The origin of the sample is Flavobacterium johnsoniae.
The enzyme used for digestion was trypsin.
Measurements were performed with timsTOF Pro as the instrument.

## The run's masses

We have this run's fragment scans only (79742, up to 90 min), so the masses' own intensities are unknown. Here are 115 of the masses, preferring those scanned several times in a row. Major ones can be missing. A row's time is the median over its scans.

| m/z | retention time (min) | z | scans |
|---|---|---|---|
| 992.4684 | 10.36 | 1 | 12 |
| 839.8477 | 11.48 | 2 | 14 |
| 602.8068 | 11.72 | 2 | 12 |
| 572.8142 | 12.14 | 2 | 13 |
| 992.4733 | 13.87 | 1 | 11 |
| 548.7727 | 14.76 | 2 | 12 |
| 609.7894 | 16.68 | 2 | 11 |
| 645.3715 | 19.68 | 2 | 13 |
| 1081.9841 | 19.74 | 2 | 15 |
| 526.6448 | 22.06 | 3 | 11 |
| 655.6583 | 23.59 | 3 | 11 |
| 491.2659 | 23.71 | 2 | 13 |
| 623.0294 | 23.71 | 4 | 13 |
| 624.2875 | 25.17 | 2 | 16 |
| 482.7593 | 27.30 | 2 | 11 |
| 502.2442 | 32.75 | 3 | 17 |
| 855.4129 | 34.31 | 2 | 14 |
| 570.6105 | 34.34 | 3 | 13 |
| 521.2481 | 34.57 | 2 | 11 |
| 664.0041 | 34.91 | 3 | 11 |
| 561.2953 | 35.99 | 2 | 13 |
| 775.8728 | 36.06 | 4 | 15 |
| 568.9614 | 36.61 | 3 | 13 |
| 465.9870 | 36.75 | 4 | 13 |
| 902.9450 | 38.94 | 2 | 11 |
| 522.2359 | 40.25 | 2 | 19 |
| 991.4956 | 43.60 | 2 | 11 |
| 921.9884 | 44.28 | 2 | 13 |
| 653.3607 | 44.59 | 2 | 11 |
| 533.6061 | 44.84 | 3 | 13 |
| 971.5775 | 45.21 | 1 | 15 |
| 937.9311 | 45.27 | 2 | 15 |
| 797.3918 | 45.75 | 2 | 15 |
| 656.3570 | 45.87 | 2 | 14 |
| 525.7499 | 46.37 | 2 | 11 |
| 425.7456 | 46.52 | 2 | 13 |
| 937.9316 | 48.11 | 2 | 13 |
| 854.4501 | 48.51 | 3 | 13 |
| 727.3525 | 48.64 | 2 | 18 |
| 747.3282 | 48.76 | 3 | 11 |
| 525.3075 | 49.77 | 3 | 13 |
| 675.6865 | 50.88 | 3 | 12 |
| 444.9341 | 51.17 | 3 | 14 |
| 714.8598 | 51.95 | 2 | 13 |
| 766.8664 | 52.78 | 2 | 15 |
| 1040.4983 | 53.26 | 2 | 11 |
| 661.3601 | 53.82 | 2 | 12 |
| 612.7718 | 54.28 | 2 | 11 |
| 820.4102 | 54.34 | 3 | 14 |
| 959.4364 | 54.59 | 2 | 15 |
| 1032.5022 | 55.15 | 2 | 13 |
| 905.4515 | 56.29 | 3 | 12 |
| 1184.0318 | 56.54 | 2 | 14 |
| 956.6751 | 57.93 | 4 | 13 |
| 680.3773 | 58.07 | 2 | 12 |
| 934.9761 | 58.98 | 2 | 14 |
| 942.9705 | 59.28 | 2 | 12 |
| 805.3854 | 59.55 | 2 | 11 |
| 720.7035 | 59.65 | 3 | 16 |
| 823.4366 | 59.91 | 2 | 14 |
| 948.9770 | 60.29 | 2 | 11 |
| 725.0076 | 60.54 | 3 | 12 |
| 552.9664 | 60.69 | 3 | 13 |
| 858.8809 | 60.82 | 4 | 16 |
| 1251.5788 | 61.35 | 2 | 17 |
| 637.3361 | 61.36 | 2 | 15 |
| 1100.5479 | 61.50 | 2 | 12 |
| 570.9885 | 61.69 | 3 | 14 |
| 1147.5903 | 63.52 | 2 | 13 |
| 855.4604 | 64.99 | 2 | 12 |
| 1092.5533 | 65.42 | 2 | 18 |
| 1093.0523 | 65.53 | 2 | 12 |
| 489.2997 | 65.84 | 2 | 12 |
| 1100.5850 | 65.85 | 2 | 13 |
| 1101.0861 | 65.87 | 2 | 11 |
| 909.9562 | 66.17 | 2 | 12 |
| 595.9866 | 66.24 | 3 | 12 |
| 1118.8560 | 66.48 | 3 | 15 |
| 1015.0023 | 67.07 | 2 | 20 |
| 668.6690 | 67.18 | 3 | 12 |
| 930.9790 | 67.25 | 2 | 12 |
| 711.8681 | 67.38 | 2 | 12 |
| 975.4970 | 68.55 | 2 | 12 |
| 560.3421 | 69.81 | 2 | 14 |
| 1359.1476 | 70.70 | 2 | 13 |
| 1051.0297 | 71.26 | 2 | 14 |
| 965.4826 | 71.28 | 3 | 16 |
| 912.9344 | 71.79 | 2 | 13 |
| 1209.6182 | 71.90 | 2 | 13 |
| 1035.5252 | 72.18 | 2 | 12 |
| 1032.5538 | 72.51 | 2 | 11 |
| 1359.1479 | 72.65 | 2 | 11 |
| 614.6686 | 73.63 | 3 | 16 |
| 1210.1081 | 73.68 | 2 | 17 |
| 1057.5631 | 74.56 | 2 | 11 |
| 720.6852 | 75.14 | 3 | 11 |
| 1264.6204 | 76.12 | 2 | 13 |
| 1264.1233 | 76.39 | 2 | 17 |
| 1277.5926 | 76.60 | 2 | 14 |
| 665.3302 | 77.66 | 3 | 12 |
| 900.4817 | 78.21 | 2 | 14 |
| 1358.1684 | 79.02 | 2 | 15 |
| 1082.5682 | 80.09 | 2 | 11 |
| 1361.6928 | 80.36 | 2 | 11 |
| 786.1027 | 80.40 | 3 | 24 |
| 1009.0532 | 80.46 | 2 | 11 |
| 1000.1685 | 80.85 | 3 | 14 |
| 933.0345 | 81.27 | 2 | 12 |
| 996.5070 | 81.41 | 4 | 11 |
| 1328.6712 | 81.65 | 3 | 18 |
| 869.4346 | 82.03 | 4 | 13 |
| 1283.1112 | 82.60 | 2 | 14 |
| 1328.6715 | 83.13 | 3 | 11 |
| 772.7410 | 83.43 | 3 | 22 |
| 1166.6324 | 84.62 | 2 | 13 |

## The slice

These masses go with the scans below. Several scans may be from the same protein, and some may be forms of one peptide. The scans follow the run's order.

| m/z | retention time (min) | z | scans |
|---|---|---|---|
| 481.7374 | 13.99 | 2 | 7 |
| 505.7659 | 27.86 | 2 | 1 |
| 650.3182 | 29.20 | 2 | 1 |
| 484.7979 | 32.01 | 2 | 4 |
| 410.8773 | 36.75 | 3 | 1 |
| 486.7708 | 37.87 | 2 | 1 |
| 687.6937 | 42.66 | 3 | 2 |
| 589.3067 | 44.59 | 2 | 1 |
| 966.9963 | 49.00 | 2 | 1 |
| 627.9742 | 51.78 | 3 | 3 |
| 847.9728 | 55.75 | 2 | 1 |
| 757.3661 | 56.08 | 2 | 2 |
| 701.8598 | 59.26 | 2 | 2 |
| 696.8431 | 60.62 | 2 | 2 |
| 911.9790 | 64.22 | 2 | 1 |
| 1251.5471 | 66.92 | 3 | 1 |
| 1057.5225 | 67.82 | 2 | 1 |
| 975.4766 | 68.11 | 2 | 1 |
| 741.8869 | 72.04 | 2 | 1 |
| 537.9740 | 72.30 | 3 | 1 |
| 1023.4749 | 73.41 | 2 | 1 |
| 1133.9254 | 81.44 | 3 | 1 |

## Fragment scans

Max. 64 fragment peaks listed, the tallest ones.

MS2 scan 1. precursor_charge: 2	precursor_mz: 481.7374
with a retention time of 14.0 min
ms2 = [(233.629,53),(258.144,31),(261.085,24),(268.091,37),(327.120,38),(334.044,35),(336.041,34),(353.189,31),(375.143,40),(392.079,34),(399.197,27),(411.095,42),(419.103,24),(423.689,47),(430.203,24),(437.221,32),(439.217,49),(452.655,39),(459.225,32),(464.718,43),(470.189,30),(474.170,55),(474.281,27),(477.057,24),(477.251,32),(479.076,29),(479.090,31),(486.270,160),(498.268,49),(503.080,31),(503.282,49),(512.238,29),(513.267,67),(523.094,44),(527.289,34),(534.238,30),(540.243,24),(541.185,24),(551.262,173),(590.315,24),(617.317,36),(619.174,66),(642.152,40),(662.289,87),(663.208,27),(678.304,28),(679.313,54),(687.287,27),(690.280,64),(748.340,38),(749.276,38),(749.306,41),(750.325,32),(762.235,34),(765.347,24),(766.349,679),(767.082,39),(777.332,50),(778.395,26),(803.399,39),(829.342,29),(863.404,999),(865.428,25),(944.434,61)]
First choice: VPSQNFDR
Certainty: 99%
Source protein: Hypothetical lipoprotein (Fjoh_0971, A5FLB3)
Fragment matches: 437.22: y3 | 551.26: y4 | 679.31: y5 | 766.35: y6 | 863.40: y7 | 534.24: y4-NH3 | 662.29: y5-NH3 | 748.34: y6-H2O | 749.31: y6-NH3 | 423.69: y7-NH3^2

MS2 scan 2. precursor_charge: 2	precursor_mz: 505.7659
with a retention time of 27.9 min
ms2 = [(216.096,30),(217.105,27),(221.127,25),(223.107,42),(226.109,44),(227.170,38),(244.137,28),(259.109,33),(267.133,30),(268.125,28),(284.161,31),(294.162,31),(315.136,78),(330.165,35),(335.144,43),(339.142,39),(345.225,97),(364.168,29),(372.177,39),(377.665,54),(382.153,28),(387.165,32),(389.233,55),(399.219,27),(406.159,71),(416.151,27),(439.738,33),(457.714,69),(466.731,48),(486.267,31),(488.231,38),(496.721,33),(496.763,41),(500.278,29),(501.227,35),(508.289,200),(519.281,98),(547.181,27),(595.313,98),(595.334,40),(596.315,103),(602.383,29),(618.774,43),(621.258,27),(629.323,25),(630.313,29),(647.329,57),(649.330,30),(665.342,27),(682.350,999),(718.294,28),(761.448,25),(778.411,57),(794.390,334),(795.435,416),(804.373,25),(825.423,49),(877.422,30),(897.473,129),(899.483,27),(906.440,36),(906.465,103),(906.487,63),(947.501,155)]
First choice: NTLSSYAVR
Certainty: 99%
Source protein: SusC-like TonB-dependent receptor (Fjoh_4255, A5FC08)
Fragment matches: 345.23: y3 | 508.29: y4 | 595.31: y5 | 682.35: y6 | 795.44: y7 | 216.10: b2 | 778.41: y7-NH3 | 439.74: y8-H2O^2 | 496.76: parent-H2O^2

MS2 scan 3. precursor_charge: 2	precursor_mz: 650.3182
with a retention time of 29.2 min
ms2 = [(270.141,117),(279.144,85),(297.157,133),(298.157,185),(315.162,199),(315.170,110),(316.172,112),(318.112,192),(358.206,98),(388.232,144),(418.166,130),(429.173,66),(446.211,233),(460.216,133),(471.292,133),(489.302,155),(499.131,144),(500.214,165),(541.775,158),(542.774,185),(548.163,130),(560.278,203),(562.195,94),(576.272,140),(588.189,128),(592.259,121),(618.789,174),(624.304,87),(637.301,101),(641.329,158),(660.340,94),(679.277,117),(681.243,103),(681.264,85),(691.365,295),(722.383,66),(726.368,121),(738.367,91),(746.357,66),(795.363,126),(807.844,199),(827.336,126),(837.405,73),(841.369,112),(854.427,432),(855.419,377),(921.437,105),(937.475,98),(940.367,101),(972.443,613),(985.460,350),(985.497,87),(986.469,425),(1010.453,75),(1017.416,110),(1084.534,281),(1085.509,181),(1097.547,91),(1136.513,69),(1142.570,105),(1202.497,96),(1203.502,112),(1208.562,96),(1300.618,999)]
First choice: NTVMYSDQTIK
Certainty: 99%
Source protein: CarboxypepD_reg-like domain-containing protein (SAMN05444388_101132, A0A1M5FW68)
Fragment matches: 489.30: y4 | 691.37: y6 | 854.43: y7 | 985.46: y8 | 1084.53: y9 | 542.77: y9^2 | 315.17: b3 | 446.21: b4 | 471.29: y4-H2O | 837.41: y7-NH3 | 297.16: b3-H2O | 429.17: b4-NH3 | 679.28: b6-NH3 | 1136.51: b10-NH3 | 986.47: y8+i

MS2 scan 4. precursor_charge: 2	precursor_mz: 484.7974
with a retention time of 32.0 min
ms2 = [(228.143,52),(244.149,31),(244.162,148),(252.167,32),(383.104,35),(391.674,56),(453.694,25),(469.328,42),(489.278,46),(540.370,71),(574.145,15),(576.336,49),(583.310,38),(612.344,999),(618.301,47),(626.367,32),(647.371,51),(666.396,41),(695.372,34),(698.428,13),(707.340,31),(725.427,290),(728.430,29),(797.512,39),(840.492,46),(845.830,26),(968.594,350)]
First choice: NREILVPK
Certainty: 85%
Source protein: Immunity protein 26 of polymorphic toxin system (Fjoh_3652, A5FDP7)
Fragment matches: 244.16: y2 | 626.37: b5 | 725.43: b6 | 968.59: parent

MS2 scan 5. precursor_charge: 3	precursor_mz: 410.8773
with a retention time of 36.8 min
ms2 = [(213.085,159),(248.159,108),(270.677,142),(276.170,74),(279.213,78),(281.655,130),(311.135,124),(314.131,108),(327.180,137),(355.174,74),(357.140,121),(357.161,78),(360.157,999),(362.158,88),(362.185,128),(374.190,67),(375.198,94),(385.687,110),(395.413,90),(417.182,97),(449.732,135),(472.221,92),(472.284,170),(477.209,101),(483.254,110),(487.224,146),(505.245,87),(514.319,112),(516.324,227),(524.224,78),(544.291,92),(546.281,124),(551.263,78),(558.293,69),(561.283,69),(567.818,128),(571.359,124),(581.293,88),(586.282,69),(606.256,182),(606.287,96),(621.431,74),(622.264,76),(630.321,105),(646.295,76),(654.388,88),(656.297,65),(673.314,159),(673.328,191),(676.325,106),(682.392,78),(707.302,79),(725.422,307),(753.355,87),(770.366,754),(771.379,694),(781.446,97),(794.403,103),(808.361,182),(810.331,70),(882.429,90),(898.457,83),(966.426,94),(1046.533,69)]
First choice: ANFKPDFYTK
Certainty: 99%
Source protein: CarboxypepD_reg-like domain-containing protein (SAMN05444388_101132, A0A1M5FW68)
Fragment matches: 248.16: y2 | 673.31: y5 | 770.37: y6 | 385.69: y6^2 | 898.46: y7 | 449.73: y7^2 | 558.29: b5 | 673.33: b6 | 656.30: b6-NH3 | 966.43: b8-NH3

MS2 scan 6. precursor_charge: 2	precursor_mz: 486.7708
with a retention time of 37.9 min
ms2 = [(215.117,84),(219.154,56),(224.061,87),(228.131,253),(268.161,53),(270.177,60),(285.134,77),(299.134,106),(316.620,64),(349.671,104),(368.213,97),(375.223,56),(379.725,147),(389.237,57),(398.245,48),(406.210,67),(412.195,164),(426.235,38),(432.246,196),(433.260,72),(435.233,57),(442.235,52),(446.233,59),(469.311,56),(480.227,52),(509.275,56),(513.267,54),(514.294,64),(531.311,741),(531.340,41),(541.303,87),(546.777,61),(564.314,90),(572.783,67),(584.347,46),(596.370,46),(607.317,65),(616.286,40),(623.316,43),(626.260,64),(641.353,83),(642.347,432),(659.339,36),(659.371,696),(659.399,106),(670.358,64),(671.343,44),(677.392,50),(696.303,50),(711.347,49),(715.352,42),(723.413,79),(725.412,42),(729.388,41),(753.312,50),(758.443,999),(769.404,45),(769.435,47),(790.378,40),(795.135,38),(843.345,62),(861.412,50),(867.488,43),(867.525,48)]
First choice: DVVQVGLDK
Certainty: 99%
Source protein: Arginine--tRNA ligase (argS, A5FND6)
Fragment matches: 375.22: y3 | 432.25: y4 | 531.31: y5 | 659.37: y6 | 758.44: y7 | 379.73: y7^2 | 442.24: b4 | 541.30: b5 | 514.29: y5-NH3 | 641.35: y6-H2O | 642.35: y6-NH3

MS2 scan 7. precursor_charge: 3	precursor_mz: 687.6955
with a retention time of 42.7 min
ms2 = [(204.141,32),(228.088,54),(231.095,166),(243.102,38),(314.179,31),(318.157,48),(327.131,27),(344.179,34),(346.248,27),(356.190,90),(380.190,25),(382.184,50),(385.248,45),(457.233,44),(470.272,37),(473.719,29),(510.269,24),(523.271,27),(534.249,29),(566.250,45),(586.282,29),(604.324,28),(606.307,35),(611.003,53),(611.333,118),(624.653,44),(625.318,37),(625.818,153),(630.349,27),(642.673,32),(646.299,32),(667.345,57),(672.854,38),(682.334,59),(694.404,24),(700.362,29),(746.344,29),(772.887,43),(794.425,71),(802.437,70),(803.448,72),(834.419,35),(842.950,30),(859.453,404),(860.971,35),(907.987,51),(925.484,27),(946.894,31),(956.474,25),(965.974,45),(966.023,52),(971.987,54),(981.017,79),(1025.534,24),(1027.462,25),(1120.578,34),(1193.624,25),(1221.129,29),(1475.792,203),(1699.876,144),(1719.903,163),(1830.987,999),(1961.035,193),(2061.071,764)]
First choice: TEINQLIETGKTEEEAKK
Certainty: 99%
Source protein: Arginine--tRNA ligase (argS, A5FND6)
Fragment matches: 346.25: y3 | 604.32: y5 | 834.42: y7 | 510.27: y9^2 | 1120.58: y10 | 625.32: y11^2 | 1475.79: y13 | 802.44: y14^2 | 859.45: y15^2 | 1830.99: y16 | 231.10: b2 | 344.18: b3 | 586.28: b5 | 672.85: y12-H2O^2 | 1699.88: y15-H2O | 971.99: y17-NH3^2 | 682.33: b6-NH3 | 794.43: b7-H2O | 1025.53: b9-NH3 | 2061.07: parent | 356.19: int INQ

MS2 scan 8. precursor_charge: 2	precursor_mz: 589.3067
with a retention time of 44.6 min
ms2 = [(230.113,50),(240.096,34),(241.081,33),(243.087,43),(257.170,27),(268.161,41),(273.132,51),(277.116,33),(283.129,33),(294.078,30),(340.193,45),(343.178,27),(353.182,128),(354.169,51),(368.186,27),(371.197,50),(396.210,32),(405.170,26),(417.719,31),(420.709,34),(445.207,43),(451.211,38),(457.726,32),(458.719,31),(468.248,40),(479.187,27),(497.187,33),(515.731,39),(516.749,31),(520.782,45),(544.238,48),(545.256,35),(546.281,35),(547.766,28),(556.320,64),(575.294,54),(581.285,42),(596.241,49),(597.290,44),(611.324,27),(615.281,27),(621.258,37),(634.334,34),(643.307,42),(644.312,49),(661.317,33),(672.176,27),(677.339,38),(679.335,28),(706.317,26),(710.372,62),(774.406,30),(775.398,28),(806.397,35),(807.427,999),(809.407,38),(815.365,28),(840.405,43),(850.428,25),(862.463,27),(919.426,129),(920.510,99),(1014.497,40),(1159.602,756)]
First choice: QELPLETGYK
Certainty: 99%
Source protein: SusC-like TonB-dependent receptor (Fjoh_4255, A5FC08)
Fragment matches: 597.29: y5 | 807.43: y7 | 920.51: y8 | 371.20: b3 | 468.25: b4 | 710.37: b6 | 240.10: b2-H2O | 241.08: b2-NH3 | 353.18: b3-H2O | 354.17: b3-NH3 | 850.43: b8-H2O | 230.11: a2 | 661.32: int PLETGY

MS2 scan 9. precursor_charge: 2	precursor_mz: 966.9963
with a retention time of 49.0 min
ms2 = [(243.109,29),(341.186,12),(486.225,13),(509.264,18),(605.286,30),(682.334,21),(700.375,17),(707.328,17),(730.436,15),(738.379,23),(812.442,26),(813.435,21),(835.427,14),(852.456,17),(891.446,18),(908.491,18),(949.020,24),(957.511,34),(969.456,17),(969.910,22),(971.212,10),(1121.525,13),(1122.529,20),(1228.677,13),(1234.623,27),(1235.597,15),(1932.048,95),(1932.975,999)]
First choice: TEINQLIETGKTEEEAK
Certainty: 90%
Source protein: Arginine--tRNA ligase (argS, A5FND6)
Fragment matches: 605.29: y5 | 891.45: y8 | 1121.53: y10 | 1234.62: y11 | 738.38: y13^2 | 812.44: b7 | 682.33: b6-NH3 | 1932.98: parent

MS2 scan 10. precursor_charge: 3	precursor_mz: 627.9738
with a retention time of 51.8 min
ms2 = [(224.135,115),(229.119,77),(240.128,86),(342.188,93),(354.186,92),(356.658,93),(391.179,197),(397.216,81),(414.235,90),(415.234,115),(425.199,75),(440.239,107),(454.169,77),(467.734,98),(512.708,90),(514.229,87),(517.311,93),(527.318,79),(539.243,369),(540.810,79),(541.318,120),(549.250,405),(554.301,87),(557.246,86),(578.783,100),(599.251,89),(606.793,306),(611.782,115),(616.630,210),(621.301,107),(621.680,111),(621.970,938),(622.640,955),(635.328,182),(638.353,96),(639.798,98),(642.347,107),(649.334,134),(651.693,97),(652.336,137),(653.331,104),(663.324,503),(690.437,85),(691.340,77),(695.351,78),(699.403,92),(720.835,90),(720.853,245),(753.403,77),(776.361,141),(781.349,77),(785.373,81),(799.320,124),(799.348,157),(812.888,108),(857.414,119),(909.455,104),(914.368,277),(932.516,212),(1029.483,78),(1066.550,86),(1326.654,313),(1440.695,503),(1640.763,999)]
First choice: QIAEDLGKLDSYSADEK
Certainty: 99%
Source protein: Arginine--tRNA ligase (argS, A5FND6)
Fragment matches: 391.18: y3 | 549.25: y5 | 356.66: y6^2 | 799.35: y7 | 914.37: y8 | 514.23: y9^2 | 606.79: y11^2 | 663.32: y12^2 | 1440.70: y13 | 720.85: y13^2 | 785.37: y14^2 | 1640.76: y15 | 557.25: b5 | 781.35: y7-H2O | 776.36: y14-H2O^2 | 224.14: b2-H2O | 425.20: b4-NH3 | 539.24: b5-H2O | 652.34: b6-H2O | 1066.55: b10-NH3 | 621.97: parent-H2O^3 | 229.12: int DL | 414.24: int DLGK

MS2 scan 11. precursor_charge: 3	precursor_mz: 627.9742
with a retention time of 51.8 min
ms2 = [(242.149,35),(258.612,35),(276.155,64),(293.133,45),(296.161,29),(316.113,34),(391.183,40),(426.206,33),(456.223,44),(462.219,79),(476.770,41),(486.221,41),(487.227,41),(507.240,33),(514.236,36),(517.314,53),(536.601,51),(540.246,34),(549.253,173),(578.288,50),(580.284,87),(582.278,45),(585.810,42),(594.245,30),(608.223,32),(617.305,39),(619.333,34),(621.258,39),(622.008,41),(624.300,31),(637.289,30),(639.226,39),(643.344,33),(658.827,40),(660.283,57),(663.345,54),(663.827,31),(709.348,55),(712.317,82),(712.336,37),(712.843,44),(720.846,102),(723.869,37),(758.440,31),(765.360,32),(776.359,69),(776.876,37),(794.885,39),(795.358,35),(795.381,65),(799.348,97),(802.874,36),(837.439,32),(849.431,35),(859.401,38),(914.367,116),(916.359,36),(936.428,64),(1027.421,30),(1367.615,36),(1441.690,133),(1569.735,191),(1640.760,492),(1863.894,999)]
Same precursor as scan 10 and at about the same time. Recurring here: scan 10's y3, y5, y7, y8, y9^2, y13^2 and y15.
First choice: QIAEDLGKLDSYSADEK
Certainty: 99%
Source protein: Arginine--tRNA ligase (argS, A5FND6)
Fragment matches: 276.16: y2 | 391.18: y3 | 462.22: y4 | 549.25: y5 | 712.32: y6 | 799.35: y7 | 914.37: y8 | 514.24: y9^2 | 578.29: y10^2 | 663.35: y12^2 | 720.85: y13^2 | 1569.74: y14 | 1640.76: y15 | 242.15: b2 | 585.81: b11^2 | 712.34: y13-NH3^2 | 776.36: y14-H2O^2 | 296.16: b3-NH3 | 709.35: b7-H2O | 837.44: b8-H2O | 658.83: b12-NH3^2 | 794.89: b15-H2O^2 | 795.38: b15-NH3^2 | 859.40: b16-H2O^2 | 316.11: int AED | 712.84: y13-NH3^2+i

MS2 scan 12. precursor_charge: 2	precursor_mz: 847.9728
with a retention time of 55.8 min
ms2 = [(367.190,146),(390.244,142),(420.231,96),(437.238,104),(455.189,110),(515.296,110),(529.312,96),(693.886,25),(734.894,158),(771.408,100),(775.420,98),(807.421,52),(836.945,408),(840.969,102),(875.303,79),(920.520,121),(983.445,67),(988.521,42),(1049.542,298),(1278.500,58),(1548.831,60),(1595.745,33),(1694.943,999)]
First choice: LIYKQELPLETGYK
Certainty: 90%
Source protein: SusC-like TonB-dependent receptor (Fjoh_4255, A5FC08)
Fragment matches: 807.42: y7 | 920.52: y8 | 1049.54: y9 | 734.89: y12^2 | 390.24: b3 | 775.42: b6 | 1548.83: b13 | 1694.94: parent

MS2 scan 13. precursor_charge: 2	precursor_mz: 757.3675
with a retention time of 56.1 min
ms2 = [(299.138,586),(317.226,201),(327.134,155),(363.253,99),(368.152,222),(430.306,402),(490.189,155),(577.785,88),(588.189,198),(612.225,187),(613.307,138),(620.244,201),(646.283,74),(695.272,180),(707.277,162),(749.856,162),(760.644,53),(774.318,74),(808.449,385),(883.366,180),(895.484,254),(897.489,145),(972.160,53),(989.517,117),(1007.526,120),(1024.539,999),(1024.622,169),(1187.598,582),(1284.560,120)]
First choice: YYYESNTYLLGK
Certainty: 90%
Source protein: Arginine--tRNA ligase (argS, A5FND6)
Fragment matches: 430.31: y4 | 808.45: y7 | 895.48: y8 | 1024.54: y9 | 1187.60: y10 | 327.13: b2 | 490.19: b3 | 299.14: a2

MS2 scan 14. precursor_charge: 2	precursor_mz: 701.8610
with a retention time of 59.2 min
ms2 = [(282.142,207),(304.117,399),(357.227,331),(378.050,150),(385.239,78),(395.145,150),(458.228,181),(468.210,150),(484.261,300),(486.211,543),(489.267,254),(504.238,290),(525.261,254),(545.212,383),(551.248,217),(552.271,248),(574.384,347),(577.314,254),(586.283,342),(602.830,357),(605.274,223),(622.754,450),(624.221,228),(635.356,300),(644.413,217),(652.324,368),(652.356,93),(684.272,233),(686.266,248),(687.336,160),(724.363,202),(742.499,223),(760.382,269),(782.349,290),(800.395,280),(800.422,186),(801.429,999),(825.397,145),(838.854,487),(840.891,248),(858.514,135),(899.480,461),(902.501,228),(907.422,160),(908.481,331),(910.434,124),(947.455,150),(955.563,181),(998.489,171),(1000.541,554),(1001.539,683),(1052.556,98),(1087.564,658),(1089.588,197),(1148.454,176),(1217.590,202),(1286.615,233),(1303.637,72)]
First choice: VSESTVTIEFYK
Certainty: 99%
Source protein: Hypothetical lipoprotein (Fjoh_0971, A5FLB3)
Fragment matches: 586.28: y4 | 800.42: y6 | 899.48: y7 | 1000.54: y8 | 1087.56: y9 | 1303.64: y11 | 652.32: y11^2 | 504.24: b5 | 1286.62: y11-NH3 | 486.21: b5-H2O | 1001.54: y8+i

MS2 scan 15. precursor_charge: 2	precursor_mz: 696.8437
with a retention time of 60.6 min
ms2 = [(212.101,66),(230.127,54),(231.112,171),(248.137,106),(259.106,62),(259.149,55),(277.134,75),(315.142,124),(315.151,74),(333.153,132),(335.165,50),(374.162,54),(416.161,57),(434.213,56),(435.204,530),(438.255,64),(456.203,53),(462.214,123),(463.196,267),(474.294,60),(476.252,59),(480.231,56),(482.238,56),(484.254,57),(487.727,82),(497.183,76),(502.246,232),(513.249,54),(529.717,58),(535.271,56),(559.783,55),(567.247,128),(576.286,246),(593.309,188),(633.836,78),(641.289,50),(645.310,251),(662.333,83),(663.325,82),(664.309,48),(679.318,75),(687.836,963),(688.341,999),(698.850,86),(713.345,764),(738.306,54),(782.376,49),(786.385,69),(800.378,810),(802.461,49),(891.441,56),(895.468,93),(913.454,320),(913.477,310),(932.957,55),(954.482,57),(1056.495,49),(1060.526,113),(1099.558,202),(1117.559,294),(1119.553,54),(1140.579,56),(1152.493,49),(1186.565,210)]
First choice: QFGFLSPNPEEK
Certainty: 99%
Source protein: Arginine--tRNA ligase (argS, A5FND6)
Fragment matches: 502.25: y4 | 713.35: y6 | 800.38: y7 | 913.45: y8 | 1060.53: y9 | 1117.56: y10 | 333.15: b3 | 480.23: b4 | 593.31: b5 | 891.44: b8 | 782.38: y7-H2O | 895.47: y8-H2O | 1099.56: y10-H2O | 259.11: b2-NH3 | 315.14: b3-H2O | 462.21: b4-H2O | 463.20: b4-NH3 | 576.29: b5-NH3 | 662.33: b6-H2O | 663.33: b6-NH3 | 248.14: a2 | 687.84: parent-H2O^2 | 688.34: parent-NH3^2 | 212.10: int PN

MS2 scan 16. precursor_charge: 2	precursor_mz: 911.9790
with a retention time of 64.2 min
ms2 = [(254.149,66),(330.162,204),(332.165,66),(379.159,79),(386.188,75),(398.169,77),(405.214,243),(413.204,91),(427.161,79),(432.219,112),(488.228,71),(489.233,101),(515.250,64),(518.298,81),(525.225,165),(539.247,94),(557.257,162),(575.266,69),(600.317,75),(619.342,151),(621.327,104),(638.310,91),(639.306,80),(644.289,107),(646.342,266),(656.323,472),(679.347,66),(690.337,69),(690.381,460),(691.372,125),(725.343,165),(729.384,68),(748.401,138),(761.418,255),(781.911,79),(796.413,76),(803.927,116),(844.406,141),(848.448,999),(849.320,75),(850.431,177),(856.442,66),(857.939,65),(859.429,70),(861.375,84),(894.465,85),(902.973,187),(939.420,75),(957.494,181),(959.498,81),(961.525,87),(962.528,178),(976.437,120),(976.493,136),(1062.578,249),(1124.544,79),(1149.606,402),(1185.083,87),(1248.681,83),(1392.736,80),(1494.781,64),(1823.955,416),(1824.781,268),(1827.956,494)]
First choice: TDLTGSVSTISAATITER
Certainty: 99%
Source protein: SusC-like TonB-dependent receptor (Fjoh_4255, A5FC08)
Fragment matches: 405.21: y3 | 518.30: y4 | 619.34: y5 | 690.38: y6 | 761.42: y7 | 848.45: y8 | 961.53: y9 | 1062.58: y10 | 1149.61: y11 | 1248.68: y12 | 1392.74: y14 | 803.93: y16^2 | 330.16: b3 | 488.23: b5 | 575.27: b6 | 413.20: b4-H2O | 557.26: b6-H2O | 656.32: b7-H2O | 844.41: b9-H2O | 957.49: b10-H2O | 902.97: parent-H2O^2

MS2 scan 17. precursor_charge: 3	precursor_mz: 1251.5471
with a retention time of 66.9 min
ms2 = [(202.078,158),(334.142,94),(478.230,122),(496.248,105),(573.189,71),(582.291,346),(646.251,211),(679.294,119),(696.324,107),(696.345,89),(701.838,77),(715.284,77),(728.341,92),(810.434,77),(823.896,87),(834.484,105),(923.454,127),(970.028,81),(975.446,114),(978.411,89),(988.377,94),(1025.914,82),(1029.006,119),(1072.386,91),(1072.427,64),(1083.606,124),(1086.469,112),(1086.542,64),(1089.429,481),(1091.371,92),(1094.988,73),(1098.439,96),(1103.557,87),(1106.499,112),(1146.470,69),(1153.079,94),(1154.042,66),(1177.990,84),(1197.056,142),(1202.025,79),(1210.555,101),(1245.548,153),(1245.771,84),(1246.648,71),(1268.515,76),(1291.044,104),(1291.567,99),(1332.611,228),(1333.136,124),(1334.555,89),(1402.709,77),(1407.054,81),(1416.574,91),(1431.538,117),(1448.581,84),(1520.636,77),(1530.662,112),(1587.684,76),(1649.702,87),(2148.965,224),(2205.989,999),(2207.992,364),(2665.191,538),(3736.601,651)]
First choice: TSYMYSNNQPFDVGSNNMGSGVQTSYNINSGYQK
Certainty: 90%
Source protein: SusC-like TonB-dependent receptor (Fjoh_4255, A5FC08)
Fragment matches: 582.29: y5 | 696.32: y6 | 923.45: y8 | 1086.54: y9 | 701.84: y12^2 | 2148.97: y20 | 2205.99: y21 | 1210.56: y23^2 | 1332.61: y25^2 | 646.25: b5 | 1089.43: b9 | 1448.58: b12 | 478.23: y4-NH3 | 679.29: y6-NH3 | 1094.99: y21-NH3^2 | 1202.03: y23-NH3^2 | 334.14: b3-H2O | 715.28: b6-H2O | 1072.39: b9-NH3 | 1431.54: b12-NH3 | 1245.55: parent-H2O^3

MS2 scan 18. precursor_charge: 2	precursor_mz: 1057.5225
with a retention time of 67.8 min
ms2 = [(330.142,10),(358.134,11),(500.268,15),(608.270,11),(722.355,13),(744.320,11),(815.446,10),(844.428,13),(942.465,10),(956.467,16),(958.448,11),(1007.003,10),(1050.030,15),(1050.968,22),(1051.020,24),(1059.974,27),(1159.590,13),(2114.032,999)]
First choice: NNEKEEVISDIAFVEYSK
Certainty: 60%
Source protein: CarboxypepD_reg-like domain-containing protein (SAMN05444388_101132, A0A1M5FW68), if the peptide is right
Fragment matches: 358.13: b3 | 744.32: b6 | 956.47: b8 | 330.14: a3 | 2114.03: parent

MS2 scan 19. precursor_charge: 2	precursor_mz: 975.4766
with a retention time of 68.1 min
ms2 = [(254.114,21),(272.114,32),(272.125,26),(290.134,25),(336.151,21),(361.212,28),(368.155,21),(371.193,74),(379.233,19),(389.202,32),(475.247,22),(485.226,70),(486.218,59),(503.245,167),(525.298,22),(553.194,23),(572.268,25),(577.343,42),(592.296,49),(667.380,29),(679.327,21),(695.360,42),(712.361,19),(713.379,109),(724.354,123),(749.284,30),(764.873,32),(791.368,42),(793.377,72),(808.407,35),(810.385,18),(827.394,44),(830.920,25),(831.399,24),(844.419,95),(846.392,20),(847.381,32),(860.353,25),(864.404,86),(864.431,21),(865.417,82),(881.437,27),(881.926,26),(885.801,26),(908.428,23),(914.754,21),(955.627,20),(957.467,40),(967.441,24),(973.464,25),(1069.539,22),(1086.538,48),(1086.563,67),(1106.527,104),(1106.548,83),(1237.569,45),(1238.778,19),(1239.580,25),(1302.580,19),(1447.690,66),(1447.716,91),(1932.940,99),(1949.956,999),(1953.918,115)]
First choice: TSTVNPLMEIANSSQTEK
Certainty: 99%
Source protein: SusC-like TonB-dependent receptor (Fjoh_4255, A5FC08)
Fragment matches: 592.30: y5 | 679.33: y6 | 793.38: y7 | 864.40: y8 | 1106.53: y10 | 1237.57: y11 | 1447.72: y13 | 724.35: y13^2 | 830.92: y15^2 | 881.44: y16^2 | 290.13: b3 | 389.20: b4 | 503.25: b5 | 713.38: b7 | 844.42: b8 | 973.46: b9 | 1086.54: b10 | 846.39: y8-H2O | 847.38: y8-NH3 | 272.13: b3-H2O | 371.19: b4-H2O | 485.23: b5-H2O | 486.22: b5-NH3 | 695.36: b7-H2O | 827.39: b8-NH3 | 1069.54: b10-NH3 | 475.25: a5 | 1949.96: parent

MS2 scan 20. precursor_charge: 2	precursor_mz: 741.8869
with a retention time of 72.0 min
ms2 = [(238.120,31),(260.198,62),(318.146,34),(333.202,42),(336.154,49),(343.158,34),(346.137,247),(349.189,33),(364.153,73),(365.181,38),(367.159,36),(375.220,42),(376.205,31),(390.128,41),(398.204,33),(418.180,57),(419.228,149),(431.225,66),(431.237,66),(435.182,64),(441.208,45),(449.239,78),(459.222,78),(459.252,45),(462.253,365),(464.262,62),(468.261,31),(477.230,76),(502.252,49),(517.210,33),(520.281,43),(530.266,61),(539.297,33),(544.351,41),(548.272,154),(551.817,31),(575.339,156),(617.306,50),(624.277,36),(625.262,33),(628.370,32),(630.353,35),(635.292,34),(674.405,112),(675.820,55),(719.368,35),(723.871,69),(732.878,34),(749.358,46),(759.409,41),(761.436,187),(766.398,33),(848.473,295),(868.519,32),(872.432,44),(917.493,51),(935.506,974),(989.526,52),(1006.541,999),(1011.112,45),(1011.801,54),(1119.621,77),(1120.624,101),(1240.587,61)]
First choice: ESFLASSSVISDLK
Certainty: 99%
Source protein: SusC-like TonB-dependent receptor (Fjoh_4255, A5FC08)
Fragment matches: 260.20: y2 | 375.22: y3 | 462.25: y4 | 575.34: y5 | 674.41: y6 | 761.44: y7 | 848.47: y8 | 935.51: y9 | 468.26: y9^2 | 1006.54: y10 | 1119.62: y11 | 364.15: b3 | 477.23: b4 | 548.27: b5 | 635.29: b6 | 917.49: y9-H2O | 459.25: y9-H2O^2 | 989.53: y10-NH3 | 346.14: b3-H2O | 459.22: b4-H2O | 530.27: b5-H2O | 336.15: a3 | 449.24: a4 | 732.88: parent-H2O^2 | 419.23: int SFLA | 1120.62: y11+i

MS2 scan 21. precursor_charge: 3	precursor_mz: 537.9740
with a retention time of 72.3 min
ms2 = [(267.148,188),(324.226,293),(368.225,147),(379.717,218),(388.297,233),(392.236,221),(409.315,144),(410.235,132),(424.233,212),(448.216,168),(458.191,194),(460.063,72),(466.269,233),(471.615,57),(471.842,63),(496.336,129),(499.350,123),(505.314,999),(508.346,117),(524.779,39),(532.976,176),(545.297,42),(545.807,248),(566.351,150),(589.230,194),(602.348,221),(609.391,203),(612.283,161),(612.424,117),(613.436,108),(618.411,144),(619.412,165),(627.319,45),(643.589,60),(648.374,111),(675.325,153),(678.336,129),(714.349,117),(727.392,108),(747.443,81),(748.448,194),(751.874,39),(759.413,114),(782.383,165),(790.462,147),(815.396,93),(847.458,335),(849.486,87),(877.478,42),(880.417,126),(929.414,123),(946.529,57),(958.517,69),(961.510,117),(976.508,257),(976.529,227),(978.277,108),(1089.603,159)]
First choice: QAPIIIEAQEMLKK
Certainty: 90%
Source protein: Arginine--tRNA ligase (argS, A5FND6)
Fragment matches: 388.30: y3 | 648.37: y5 | 847.46: y7 | 424.23: y7^2 | 976.51: y8 | 1089.60: y9 | 545.30: y9^2 | 410.24: b4 | 759.41: y6-NH3 | 379.72: y6-H2O^2 | 958.52: y8-H2O | 392.24: b4-H2O | 505.31: b5-H2O | 747.44: b7-H2O | 946.53: b9-H2O | 324.23: int PII | 566.35: int PIIIE

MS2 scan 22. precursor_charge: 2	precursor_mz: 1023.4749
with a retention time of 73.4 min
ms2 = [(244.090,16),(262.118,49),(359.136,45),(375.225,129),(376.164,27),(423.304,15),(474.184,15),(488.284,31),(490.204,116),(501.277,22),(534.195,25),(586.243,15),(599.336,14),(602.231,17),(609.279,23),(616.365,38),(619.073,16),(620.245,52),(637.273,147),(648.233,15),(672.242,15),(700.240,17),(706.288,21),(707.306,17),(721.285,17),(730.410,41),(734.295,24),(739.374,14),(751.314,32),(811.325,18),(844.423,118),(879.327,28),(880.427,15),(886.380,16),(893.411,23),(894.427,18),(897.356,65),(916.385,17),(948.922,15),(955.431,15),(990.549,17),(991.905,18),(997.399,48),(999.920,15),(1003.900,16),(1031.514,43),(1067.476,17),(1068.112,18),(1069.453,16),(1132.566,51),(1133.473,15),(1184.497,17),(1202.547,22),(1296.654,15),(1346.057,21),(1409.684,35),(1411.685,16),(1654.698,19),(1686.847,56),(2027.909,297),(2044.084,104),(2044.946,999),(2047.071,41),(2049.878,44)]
First choice: NFNNFNYTWDNQIDLK
Certainty: 99%
Source protein: SusC-like TonB-dependent receptor (Fjoh_4255, A5FC08)
Fragment matches: 375.23: y3 | 616.37: y5 | 730.41: y6 | 1031.51: y8 | 1132.57: y9 | 1409.68: y11 | 262.12: b2 | 376.16: b3 | 490.20: b4 | 637.27: b5 | 751.31: b6 | 599.34: y5-NH3 | 359.14: b3-NH3 | 620.25: b5-NH3 | 734.30: b6-NH3 | 897.36: b7-NH3 | 1654.70: b13-NH3 | 609.28: a5

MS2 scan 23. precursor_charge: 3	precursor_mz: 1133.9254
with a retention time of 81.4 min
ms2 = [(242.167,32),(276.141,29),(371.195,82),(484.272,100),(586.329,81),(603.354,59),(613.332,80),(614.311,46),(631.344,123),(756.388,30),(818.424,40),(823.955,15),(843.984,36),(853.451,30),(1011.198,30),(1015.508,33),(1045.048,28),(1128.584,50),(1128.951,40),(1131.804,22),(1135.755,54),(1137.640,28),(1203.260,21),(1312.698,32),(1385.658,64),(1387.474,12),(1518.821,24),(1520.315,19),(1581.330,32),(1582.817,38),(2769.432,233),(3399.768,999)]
First choice: QIELFPEVIQNAAQNHSPALIANYTYDLVK
Certainty: 60%
Source protein: Arginine--tRNA ligase (argS, A5FND6), if the peptide is right
Fragment matches: 1015.51: y8 | 1312.70: y11 | 1045.05: y19^2 | 2769.43: y25 | 371.20: b3 | 484.27: b4 | 631.34: b5 | 613.33: b5-H2O | 614.31: b5-NH3 | 603.35: a5 | 3399.77: parent

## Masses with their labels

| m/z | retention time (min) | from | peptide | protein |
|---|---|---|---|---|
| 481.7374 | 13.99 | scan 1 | VPSQNFDR | Hypothetical lipoprotein (A5FLB3) |
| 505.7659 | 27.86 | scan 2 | NTLSSYAVR | SusC-like TonB-dependent receptor (A5FC08) |
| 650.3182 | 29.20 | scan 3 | NTVMYSDQTIK | CarboxypepD_reg-like domain-containing protein (A0A1M5FW68) |
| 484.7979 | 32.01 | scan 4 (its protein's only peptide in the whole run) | NREILVPK | Immunity protein 26 of polymorphic toxin system (A5FDP7) (rests on one peptide) |
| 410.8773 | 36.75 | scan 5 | ANFKPDFYTK | CarboxypepD_reg-like domain-containing protein (A0A1M5FW68) |
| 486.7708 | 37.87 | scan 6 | DVVQVGLDK | argS |
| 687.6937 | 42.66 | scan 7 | TEINQLIETGKTEEEAKK | argS |
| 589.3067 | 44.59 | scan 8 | QELPLETGYK | SusC-like TonB-dependent receptor (A5FC08) |
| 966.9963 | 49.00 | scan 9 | TEINQLIETGKTEEEAK | argS |
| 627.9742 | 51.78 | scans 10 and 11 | QIAEDLGKLDSYSADEK | argS |
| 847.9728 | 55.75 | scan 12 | LIYKQELPLETGYK | SusC-like TonB-dependent receptor (A5FC08) |
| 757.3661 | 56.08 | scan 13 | YYYESNTYLLGK | argS |
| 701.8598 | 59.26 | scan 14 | VSESTVTIEFYK | Hypothetical lipoprotein (A5FLB3) |
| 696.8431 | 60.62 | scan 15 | QFGFLSPNPEEK | argS |
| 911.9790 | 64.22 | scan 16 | TDLTGSVSTISAATITER | SusC-like TonB-dependent receptor (A5FC08) |
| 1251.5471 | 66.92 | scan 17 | TSYMYSNNQPFDVGSNNMGSGVQTSYNINSGYQK | SusC-like TonB-dependent receptor (A5FC08) |
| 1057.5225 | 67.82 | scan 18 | NNEKEEVISDIAFVEYSK (uncertain) | CarboxypepD_reg-like domain-containing protein (A0A1M5FW68), if the peptide is right |
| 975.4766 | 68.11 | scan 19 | TSTVNPLMEIANSSQTEK | SusC-like TonB-dependent receptor (A5FC08) |
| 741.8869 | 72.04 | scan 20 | ESFLASSSVISDLK | SusC-like TonB-dependent receptor (A5FC08) |
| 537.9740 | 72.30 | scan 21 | QAPIIIEAQEMLKK | argS |
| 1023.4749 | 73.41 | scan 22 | NFNNFNYTWDNQIDLK | SusC-like TonB-dependent receptor (A5FC08) |
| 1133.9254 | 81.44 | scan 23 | QIELFPEVIQNAAQNHSPALIANYTYDLVK (uncertain) | argS, if the peptide is right |

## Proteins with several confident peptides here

- Scans 1 and 14: 2 peptides of Hypothetical lipoprotein (Fjoh_0971, A5FLB3). These scans cover residues 118-125 and 209-220 of its 282 residues.
- Scans 2, 8, 12, 16, 17, 19, 20 and 22: 8 peptides of SusC-like TonB-dependent receptor (Fjoh_4255, A5FC08). These scans cover residues 126-143, 442-459, 516-531, 555-597, 641-654 and 737-750 of its 1034 residues.
- Scans 3 and 5: 2 peptides of CarboxypepD_reg-like domain-containing protein (SAMN05444388_101132, A0A1M5FW68). These scans cover residues 141-151 and 188-197 of its 249 residues. Scan 18 may belong here too.
- Scans 6, 7, 9, 10, 11, 13, 15 and 21: 7 peptides of Arginine--tRNA ligase (argS, A5FND6). These scans cover residues 103-114, 207-238, 275-295 and 418-434 of its 592 residues. Scan 23 may belong here too.